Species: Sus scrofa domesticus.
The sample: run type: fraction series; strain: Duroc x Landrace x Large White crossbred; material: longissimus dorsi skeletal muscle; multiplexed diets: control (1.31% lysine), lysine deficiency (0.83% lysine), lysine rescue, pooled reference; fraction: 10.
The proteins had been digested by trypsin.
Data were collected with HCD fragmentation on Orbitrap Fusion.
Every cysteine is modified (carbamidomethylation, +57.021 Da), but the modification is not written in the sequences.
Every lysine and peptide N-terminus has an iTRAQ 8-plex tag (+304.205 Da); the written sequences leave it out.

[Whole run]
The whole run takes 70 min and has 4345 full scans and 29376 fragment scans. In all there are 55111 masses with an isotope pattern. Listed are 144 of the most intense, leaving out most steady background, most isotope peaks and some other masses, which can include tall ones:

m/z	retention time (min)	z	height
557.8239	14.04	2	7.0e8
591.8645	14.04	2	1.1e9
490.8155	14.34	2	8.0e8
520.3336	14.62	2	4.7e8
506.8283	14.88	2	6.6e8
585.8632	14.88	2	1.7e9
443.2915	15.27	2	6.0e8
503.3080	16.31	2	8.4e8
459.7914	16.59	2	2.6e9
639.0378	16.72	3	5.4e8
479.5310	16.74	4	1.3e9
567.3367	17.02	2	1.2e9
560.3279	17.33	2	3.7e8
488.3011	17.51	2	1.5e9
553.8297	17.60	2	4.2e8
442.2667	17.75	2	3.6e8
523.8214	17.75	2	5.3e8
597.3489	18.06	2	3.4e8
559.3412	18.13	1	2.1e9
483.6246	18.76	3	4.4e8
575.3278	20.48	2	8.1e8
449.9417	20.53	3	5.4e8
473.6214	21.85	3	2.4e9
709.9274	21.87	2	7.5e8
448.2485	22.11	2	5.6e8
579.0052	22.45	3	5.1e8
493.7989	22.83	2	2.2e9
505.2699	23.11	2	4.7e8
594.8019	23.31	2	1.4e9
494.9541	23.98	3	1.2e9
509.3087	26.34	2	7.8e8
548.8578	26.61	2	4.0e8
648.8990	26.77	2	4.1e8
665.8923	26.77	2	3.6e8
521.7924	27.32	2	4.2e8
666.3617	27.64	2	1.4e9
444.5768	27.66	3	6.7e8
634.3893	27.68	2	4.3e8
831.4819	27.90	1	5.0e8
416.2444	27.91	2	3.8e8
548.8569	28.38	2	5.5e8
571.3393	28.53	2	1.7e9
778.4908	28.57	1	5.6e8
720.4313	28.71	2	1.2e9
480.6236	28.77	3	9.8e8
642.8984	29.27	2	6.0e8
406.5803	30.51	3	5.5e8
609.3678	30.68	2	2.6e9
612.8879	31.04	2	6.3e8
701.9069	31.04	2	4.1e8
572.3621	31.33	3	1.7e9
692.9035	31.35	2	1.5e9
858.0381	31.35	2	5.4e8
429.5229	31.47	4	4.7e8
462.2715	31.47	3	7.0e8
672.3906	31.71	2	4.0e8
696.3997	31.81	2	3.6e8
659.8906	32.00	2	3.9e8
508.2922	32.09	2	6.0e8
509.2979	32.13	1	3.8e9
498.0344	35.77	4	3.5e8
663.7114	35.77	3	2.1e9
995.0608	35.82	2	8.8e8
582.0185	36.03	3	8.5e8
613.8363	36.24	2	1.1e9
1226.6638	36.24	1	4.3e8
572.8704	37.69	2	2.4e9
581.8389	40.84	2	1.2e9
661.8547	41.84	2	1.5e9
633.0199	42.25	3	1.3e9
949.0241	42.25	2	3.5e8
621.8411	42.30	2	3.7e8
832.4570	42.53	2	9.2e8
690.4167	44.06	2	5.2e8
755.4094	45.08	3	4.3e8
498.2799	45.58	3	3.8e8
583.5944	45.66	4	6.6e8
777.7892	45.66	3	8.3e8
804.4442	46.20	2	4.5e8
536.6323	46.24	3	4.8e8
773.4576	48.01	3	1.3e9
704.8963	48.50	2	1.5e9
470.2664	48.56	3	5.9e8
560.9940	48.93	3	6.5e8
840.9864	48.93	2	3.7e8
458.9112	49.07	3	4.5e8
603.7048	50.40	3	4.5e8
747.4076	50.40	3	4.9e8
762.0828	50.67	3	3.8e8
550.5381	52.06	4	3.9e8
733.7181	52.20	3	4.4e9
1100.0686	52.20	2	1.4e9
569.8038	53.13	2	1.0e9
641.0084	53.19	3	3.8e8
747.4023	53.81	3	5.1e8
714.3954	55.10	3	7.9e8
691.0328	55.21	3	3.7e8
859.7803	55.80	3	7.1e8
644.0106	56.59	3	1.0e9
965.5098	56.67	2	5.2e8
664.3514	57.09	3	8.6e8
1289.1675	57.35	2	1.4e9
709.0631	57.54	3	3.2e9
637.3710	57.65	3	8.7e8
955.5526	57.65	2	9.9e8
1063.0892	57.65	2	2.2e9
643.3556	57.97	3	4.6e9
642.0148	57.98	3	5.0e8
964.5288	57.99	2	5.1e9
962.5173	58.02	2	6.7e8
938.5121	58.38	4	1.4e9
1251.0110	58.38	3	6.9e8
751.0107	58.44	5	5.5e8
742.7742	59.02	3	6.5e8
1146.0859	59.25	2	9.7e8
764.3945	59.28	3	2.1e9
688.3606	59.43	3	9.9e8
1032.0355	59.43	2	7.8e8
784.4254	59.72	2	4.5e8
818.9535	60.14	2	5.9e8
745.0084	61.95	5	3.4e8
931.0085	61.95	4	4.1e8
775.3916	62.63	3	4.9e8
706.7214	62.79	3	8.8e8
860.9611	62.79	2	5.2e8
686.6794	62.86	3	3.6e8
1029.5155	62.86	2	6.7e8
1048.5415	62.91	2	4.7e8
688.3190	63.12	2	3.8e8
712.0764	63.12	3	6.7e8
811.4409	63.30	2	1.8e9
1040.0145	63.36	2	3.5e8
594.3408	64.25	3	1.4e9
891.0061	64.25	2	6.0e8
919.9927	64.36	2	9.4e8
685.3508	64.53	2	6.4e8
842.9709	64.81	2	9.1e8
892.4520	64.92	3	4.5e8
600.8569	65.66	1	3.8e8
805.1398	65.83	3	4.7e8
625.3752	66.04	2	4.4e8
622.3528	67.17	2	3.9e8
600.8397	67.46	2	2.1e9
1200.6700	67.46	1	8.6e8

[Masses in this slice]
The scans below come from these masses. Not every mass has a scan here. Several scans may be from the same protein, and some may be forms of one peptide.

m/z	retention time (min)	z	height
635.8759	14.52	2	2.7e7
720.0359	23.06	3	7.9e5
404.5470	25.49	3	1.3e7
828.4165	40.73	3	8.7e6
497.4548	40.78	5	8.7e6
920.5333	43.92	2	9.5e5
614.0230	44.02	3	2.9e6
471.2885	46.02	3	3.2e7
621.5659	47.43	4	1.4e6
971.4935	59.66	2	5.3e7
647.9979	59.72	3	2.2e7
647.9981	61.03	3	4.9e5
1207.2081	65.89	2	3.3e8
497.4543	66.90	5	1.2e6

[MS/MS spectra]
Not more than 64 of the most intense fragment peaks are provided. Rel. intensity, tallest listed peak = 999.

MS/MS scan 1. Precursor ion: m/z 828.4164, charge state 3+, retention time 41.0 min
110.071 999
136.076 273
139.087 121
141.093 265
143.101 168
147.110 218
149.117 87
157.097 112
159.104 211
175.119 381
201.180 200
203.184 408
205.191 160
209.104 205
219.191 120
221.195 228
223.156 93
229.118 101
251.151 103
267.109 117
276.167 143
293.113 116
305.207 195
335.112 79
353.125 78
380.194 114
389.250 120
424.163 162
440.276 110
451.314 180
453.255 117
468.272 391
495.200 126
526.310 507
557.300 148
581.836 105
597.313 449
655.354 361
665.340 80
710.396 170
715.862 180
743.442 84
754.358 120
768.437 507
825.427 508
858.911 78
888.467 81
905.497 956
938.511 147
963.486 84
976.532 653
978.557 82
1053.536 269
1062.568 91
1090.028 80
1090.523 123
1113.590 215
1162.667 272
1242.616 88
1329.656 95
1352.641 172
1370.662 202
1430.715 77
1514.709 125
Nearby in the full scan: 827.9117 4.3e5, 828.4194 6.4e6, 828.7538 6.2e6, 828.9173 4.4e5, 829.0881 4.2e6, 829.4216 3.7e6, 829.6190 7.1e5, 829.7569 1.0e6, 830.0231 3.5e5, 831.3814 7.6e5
Annotated peaks:
ion	m/z
imm. H	110.071
imm. Y	136.076
y1	175.119
int. HA	209.104
int. HL-28	223.156
int. ID	229.118
int. HL	251.151
int. EH	267.109
y2	276.167
int. HLE	380.194
y3	389.250
a1	440.276
y7^2+	453.255
b1	468.272
y4	526.310
y9^2+	557.300
b2	597.313
y5	655.354
y11^2+	665.340
b3	710.396
y12^2+	715.862
b10^2+	754.358
y6	768.437
b4	825.427
y7-17	888.467
y7	905.497
b5	938.511
y8	976.532
b6	1053.536
y9	1113.590
y10	1242.616
y11	1329.656
b9-18	1352.641
b9	1370.662
y12	1430.715
Plausible peptides:
1) YEIDLDTSEHAHLEHITR 0.99
From: ATP-dependent 6-phosphofructokinase, muscle type (PFKM, Q2HYU2)

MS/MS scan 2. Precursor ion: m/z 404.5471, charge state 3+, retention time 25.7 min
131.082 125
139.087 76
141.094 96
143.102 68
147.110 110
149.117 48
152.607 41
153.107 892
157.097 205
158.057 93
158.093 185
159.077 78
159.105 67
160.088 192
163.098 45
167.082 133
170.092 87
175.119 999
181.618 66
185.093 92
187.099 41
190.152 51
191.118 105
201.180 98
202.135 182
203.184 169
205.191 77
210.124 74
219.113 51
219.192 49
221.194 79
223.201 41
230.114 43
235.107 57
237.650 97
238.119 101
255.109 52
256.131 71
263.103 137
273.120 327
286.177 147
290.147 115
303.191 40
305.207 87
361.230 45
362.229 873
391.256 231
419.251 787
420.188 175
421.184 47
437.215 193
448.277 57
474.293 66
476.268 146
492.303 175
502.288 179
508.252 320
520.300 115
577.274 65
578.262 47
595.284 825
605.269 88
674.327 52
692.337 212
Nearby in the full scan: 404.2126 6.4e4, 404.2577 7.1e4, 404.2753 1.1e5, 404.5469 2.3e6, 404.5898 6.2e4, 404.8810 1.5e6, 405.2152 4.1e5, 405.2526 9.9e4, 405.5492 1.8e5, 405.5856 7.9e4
Annotated peaks:
ion	m/z
int. GT-28	131.082
int. PS-28	157.097
y1-17	158.093
int. GT	159.077
int. PS-18	167.082
y1	175.119
int. PS	185.093
y3^2+	219.113
int. FD-28	235.107
int. GTP-18	238.119
int. GTP	256.131
int. FD	263.103
y2-17	273.120
y2	290.147
y3-17	420.188
y3	437.215
b3-18	502.288
y4	508.252
b3	520.300
y5-18	577.274
y5-17	578.262
y5	595.284
y6-18	674.327
y6	692.337
Plausible peptides:
1) GGTPSAFDR 0.99
From: ATP-dependent 6-phosphofructokinase, muscle type (PFKM, Q2HYU2)

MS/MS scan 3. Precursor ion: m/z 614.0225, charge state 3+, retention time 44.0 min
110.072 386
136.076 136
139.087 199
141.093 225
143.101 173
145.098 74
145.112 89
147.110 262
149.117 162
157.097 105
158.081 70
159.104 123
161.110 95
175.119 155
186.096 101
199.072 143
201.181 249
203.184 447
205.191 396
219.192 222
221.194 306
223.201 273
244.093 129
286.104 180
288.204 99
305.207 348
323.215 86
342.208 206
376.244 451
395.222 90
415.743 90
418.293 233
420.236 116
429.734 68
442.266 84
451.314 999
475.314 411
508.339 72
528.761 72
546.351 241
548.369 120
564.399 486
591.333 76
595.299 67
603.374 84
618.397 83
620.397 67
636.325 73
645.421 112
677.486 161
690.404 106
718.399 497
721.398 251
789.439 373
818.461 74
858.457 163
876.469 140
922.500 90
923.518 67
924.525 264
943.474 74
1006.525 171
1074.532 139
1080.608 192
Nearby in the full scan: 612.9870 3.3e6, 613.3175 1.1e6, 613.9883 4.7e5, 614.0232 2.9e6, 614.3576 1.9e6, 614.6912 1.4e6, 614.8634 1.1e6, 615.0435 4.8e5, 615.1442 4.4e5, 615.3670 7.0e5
Annotated peaks:
ion	m/z
int. AGD	244.093
b1	376.244
y1	451.314
b2	475.314
b3	546.351
y2	564.399
b4	603.374
y3	677.486
a5	690.404
b5	718.399
b6	789.439
b7-18	858.457
b7	876.469
b9-18	1074.532
Plausible peptides:
1) AVAGDASESALLK 0.99
From: Sodium/potassium-transporting ATPase subunit alpha-1 (ATP1A1, P05024)

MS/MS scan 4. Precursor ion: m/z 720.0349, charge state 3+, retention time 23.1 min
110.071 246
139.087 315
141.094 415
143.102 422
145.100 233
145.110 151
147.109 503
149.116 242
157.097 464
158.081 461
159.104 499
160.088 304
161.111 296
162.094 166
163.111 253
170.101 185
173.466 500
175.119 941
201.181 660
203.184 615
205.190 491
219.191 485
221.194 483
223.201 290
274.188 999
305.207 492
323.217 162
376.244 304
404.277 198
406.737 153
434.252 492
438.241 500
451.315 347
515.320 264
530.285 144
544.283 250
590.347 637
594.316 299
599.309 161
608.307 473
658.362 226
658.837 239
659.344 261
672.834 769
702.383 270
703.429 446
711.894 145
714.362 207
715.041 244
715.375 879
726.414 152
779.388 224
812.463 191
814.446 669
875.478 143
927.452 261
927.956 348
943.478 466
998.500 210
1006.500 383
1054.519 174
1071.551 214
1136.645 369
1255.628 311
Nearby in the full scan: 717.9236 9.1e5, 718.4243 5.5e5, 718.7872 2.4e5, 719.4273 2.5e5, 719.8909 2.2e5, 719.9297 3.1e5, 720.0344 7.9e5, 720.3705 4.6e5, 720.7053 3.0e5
Annotated peaks:
ion	m/z
y1	175.119
y2	274.188
b1	376.244
b2-17	515.320
b7^2+	544.283
b8-18^2+	599.309
b8^2+	608.307
y6	658.362
b9^2+	672.834
precursor-17^3+	714.362
y7	715.375
b4-17	726.414
b12^2+	779.388
y8	814.446
y9	943.478
y10-17	1054.519
y10	1071.551
y12	1255.628
Plausible peptides:
1) ARPNCPSQEVGGPTEVR 0.99
From: Xin actin binding repeat containing 1 (XIRP1, A0A8D1GT57)

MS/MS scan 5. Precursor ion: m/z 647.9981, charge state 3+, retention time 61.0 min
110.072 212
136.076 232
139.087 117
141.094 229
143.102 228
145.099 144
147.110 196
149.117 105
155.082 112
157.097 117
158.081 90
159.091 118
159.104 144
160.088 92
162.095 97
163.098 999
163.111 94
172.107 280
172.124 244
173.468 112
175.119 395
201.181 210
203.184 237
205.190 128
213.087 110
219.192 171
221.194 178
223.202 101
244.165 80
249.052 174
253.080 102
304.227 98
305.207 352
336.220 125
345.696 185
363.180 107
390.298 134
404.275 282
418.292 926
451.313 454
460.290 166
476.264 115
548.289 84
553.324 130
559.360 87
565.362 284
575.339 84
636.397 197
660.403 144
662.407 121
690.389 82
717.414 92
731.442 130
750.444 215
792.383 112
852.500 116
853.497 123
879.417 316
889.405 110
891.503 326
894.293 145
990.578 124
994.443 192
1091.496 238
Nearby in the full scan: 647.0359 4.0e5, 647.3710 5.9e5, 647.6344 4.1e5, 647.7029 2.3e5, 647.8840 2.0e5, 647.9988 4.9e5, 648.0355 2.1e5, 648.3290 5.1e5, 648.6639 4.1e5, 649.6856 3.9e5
Annotated peaks:
ion	m/z
y1	175.119
y3	363.180
a1	390.298
b1	418.292
y4	476.264
b2	565.362
b3	636.397
b4	750.444
y7	792.383
y8	879.417
y9	994.443
y10	1091.496
Plausible peptides:
1) IFANTPDSGCVLGMR 0.99
From: ATP-dependent 6-phosphofructokinase, muscle type (PFKM, Q2HYU2)

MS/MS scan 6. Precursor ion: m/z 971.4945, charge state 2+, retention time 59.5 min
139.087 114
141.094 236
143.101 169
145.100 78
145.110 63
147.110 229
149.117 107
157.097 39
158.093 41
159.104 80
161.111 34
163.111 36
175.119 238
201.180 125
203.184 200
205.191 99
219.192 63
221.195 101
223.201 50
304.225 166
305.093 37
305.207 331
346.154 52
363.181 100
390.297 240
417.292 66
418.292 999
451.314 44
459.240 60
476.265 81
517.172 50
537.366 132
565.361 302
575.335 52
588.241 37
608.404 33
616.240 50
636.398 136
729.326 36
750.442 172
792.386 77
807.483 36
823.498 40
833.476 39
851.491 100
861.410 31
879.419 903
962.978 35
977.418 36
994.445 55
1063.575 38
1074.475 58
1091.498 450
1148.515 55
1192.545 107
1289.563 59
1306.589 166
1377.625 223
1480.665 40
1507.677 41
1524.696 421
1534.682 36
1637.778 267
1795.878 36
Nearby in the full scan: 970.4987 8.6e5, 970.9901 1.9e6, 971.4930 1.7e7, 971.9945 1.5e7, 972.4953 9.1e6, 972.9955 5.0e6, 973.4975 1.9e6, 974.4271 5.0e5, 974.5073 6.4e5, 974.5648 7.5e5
The same neutral mass as scan 5, at another charge. Recurring here: scan 5's b4, y1, y3, y4, y7, y8, y9 and y10.
Annotated peaks:
ion	m/z
y1-17	158.093
y1	175.119
int. SGC	305.093
y3-17	346.154
y3	363.181
y4-17	459.240
y4	476.265
int. PDSGC	517.172
a2	537.366
b2	565.361
y5	575.335
a3	608.404
int. PDSGCV	616.240
b3	636.398
b4	750.442
y7	792.386
a5	823.498
b5-18	833.476
b5	851.491
y8-18	861.410
y8	879.419
precursor-17^2+	962.978
y9-17	977.418
y9	994.445
b7	1063.575
y10-17	1074.475
y10	1091.498
y11	1192.545
y12-17	1289.563
y12	1306.589
y13	1377.625
y14-17	1507.677
y14	1524.696
Plausible peptides:
1) IFANTPDSGCVLGMR 0.99
From: ATP-dependent 6-phosphofructokinase, muscle type (PFKM, Q2HYU2)

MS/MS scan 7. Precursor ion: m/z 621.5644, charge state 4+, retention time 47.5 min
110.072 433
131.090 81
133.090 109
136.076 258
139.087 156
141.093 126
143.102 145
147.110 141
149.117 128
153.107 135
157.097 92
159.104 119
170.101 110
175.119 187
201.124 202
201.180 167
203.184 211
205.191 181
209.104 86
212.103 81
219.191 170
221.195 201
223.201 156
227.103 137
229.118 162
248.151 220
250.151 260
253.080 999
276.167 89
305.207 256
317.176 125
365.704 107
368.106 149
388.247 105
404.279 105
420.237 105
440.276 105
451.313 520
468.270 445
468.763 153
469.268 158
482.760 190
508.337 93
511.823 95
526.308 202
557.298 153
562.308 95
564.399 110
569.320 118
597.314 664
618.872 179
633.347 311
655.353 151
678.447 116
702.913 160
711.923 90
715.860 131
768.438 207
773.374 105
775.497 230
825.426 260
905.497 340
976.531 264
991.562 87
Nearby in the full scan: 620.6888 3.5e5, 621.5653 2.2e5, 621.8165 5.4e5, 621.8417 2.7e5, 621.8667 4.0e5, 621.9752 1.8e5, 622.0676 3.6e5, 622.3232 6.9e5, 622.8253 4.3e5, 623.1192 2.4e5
The same neutral mass as scan 1, at another charge, but 6 min later. Shared peaks include that scan's y2, y4, y5, y6, y7, y8, y9^2+ and y12^2+.
Annotated peaks:
ion	m/z
imm. H	110.072
imm. Y	136.076
y1	175.119
y2	276.167
a1	440.276
b1	468.270
y4	526.308
y9^2+	557.298
a2	569.320
b2	597.314
y5	655.353
y12^2+	715.860
y6	768.438
y13^2+	773.374
b4	825.426
y7	905.497
y8	976.531
Plausible peptides:
1) YEIDLDTSEHAHLEHITR 0.99
From: ATP-dependent 6-phosphofructokinase, muscle type (PFKM, Q2HYU2)

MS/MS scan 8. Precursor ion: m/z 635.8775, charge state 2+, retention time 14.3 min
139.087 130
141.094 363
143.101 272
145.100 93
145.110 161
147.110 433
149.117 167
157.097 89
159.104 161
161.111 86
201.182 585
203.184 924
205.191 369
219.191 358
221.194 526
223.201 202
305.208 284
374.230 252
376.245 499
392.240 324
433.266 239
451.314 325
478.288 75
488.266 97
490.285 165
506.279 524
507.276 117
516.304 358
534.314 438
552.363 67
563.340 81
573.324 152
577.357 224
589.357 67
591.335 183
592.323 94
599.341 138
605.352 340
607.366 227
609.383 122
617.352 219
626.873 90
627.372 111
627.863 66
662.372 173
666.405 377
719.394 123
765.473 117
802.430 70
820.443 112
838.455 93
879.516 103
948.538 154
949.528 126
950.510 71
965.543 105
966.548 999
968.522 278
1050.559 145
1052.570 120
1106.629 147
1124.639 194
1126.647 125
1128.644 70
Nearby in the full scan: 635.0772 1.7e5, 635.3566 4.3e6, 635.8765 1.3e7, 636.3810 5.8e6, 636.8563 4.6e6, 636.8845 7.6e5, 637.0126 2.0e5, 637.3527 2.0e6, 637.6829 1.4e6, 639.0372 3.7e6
Annotated peaks:
ion	m/z
whole tag	305.208
b1	433.266
y1	451.314
y2	552.363
a3	563.340
b3-18	573.324
b3	591.335
y3	609.383
precursor-18^2+	626.873
precursor-17^2+	627.372
b4	662.372
b5	719.394
b6-18	802.430
b6	820.443
Plausible peptides:
1) QSAAGTK 0.65
From: ATP-dependent 6-phosphofructokinase, muscle type (PFKM, Q2HYU2), if the peptide is right

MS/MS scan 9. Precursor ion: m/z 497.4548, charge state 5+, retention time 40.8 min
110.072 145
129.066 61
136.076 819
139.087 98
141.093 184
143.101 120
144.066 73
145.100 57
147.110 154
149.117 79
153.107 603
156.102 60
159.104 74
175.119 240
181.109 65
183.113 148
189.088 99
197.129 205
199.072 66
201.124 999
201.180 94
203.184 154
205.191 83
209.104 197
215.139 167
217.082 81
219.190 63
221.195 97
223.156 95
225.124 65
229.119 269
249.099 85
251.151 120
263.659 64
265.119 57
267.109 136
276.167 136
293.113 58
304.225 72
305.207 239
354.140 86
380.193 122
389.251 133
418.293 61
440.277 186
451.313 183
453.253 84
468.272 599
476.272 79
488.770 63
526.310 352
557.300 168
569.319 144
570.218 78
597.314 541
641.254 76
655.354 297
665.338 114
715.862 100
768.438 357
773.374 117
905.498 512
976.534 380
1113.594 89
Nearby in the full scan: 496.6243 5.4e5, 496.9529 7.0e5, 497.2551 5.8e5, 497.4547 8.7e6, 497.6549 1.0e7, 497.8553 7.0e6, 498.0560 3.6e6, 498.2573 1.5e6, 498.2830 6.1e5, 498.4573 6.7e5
The same neutral mass as scan 7, in a different charge state, but 7 min earlier. Recurring here: that scan's y4, y5, y6, y7, y8, y9^2+, y12^2+ and y13^2+.
Annotated peaks:
ion	m/z
imm. H	110.072
imm. Y	136.076
y1	175.119
int. HA-28	181.109
int. TS	189.088
int. IT-18	197.129
int. DT-18	199.072
int. ID-28	201.124
int. HA	209.104
int. IT	215.139
int. DT	217.082
int. HL-28	223.156
int. ID	229.119
int. EH-18	249.099
int. HL	251.151
y4^2+	263.659
int. EH	267.109
y2	276.167
int. SEH	354.140
int. HLE	380.193
y3	389.251
y7^2+	453.253
y8^2+	488.770
y4	526.310
y9^2+	557.300
a2	569.319
b2	597.314
y5	655.354
y11^2+	665.338
y12^2+	715.862
y6	768.438
y13^2+	773.374
y7	905.498
y8	976.534
y9	1113.594
Plausible peptides:
1) YEIDLDTSEHAHLEHITR 0.99
From: ATP-dependent 6-phosphofructokinase, muscle type (PFKM, Q2HYU2)

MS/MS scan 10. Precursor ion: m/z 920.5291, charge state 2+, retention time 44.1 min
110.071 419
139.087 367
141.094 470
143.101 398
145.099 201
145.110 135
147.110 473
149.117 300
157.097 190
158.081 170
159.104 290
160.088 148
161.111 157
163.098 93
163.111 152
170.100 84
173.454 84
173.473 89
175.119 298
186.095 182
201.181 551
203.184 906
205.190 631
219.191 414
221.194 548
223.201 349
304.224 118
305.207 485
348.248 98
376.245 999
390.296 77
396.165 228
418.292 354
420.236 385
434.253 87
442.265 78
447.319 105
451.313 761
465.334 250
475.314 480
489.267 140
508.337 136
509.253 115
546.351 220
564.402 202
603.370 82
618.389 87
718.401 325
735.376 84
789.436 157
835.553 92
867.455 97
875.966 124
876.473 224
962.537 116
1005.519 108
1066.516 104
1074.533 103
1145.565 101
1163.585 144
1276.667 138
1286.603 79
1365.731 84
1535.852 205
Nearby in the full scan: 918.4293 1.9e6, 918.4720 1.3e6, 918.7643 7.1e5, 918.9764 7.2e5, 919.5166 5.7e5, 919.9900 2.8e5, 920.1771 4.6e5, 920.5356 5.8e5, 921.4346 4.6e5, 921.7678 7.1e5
The same neutral mass as scan 3, at another charge and at about the same time. Recurring here: scan 3's b2, b3, b4, b5, b6, b7, y1 and y2.
Annotated peaks:
ion	m/z
a1	348.248
b1	376.245
a2	447.319
y1	451.313
b2	475.314
b3	546.351
y2	564.402
b4	603.370
b5	718.401
b6	789.436
y5	835.553
b7	876.473
b8	1005.519
b9-18	1074.533
b10-18	1145.565
b10	1163.585
b11	1276.667
y11	1365.731
Plausible peptides:
1) AVAGDASESALLK 0.99
From: Sodium/potassium-transporting ATPase subunit alpha-1 (ATP1A1, P05024)

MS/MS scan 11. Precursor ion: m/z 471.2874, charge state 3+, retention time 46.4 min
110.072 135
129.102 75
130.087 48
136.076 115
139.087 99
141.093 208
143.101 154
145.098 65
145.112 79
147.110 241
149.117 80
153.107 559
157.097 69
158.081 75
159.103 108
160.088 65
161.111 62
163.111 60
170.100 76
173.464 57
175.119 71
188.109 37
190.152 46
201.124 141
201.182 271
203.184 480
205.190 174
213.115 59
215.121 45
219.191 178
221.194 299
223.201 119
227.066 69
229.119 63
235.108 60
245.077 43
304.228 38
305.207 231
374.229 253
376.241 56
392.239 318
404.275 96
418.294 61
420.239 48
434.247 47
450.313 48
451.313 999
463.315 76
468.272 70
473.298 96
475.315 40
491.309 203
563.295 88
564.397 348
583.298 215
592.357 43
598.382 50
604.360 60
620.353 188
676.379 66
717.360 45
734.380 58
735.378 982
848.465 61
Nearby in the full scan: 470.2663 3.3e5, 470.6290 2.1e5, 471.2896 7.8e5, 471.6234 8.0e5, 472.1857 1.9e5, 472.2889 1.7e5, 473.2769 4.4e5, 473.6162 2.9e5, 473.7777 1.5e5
Annotated peaks:
ion	m/z
b1	434.247
y1	451.313
y2	564.397
a3	592.357
b3	620.353
b4-18	717.360
b4	735.378
b5	848.465
Plausible peptides:
1) EVSDLIK 0.65
From: Nuclear pore complex protein Nup205 (NUP205, A0A0B8RZB4), if the peptide is right

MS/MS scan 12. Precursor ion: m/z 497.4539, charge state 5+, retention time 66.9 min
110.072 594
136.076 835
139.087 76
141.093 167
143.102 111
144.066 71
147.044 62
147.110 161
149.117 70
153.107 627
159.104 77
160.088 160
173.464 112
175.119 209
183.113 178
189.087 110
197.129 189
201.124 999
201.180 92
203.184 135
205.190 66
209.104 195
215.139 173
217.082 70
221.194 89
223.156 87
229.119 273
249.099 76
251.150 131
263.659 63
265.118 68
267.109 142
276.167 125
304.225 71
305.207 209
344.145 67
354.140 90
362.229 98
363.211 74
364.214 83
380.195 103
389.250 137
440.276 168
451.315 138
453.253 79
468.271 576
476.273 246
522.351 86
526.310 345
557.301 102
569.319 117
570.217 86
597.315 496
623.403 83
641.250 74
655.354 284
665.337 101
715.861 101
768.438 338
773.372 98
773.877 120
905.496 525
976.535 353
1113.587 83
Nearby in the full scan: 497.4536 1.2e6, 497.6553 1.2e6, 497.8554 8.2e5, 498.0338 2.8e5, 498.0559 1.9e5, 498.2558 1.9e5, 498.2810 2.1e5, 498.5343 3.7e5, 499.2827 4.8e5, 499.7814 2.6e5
The same precursor as scan 9, but 26 min later. The peaks in common include that scan's y7, y7^2+, y8, y9, y9^2+, y11^2+, y12^2+ and y13^2+.
Annotated peaks:
ion	m/z
imm. H	110.072
imm. Y	136.076
y1	175.119
int. TS	189.087
int. IT-18	197.129
int. ID-28	201.124
int. HA	209.104
int. IT	215.139
int. DT	217.082
int. HL-28	223.156
int. ID	229.119
int. EH-18	249.099
int. HL	251.150
y4^2+	263.659
int. EH	267.109
y2	276.167
int. DLD	344.145
int. SEH	354.140
int. HLE	380.195
y3	389.250
y7^2+	453.253
b1	468.271
y4	526.310
y9^2+	557.301
a2	569.319
b2	597.315
y5	655.354
y11^2+	665.337
y12^2+	715.861
y6	768.438
y13^2+	773.372
y13^2+ 13C	773.877
y7	905.496
y8	976.535
y9	1113.587
Plausible peptides:
1) YEIDLDTSEHAHLEHITR 0.99
From: ATP-dependent 6-phosphofructokinase, muscle type (PFKM, Q2HYU2)

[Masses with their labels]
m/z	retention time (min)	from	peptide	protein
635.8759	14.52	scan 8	QSAAGTK (uncertain)	PFKM, if the peptide is right
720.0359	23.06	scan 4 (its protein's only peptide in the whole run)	ARPNCPSQEVGGPTEVR	XIRP1 (rests on one peptide)
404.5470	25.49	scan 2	GGTPSAFDR	PFKM
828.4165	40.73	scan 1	YEIDLDTSEHAHLEHITR	PFKM
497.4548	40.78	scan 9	YEIDLDTSEHAHLEHITR	PFKM
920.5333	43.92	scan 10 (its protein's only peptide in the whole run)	AVAGDASESALLK	ATP1A1 (rests on one peptide)
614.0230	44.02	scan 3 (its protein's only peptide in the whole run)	AVAGDASESALLK	ATP1A1 (rests on one peptide)
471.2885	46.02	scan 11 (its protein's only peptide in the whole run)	EVSDLIK (uncertain)	NUP205, if the peptide is right (rests on one peptide)
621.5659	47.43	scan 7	YEIDLDTSEHAHLEHITR	PFKM
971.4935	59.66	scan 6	IFANTPDSGCVLGMR	PFKM
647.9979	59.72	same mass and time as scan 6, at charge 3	IFANTPDSGCVLGMR	PFKM
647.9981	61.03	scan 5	IFANTPDSGCVLGMR	PFKM
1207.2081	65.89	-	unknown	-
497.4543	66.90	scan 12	YEIDLDTSEHAHLEHITR	PFKM

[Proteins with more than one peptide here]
- Scans 1, 2, 5, 6, 7, 9 and 12: 3 peptides of ATP-dependent 6-phosphofructokinase, muscle type (PFKM, Q2HYU2). These scans cover residues 302-310, 700-714 and 755-772 of its 780 residues. Scan 8 may belong here too.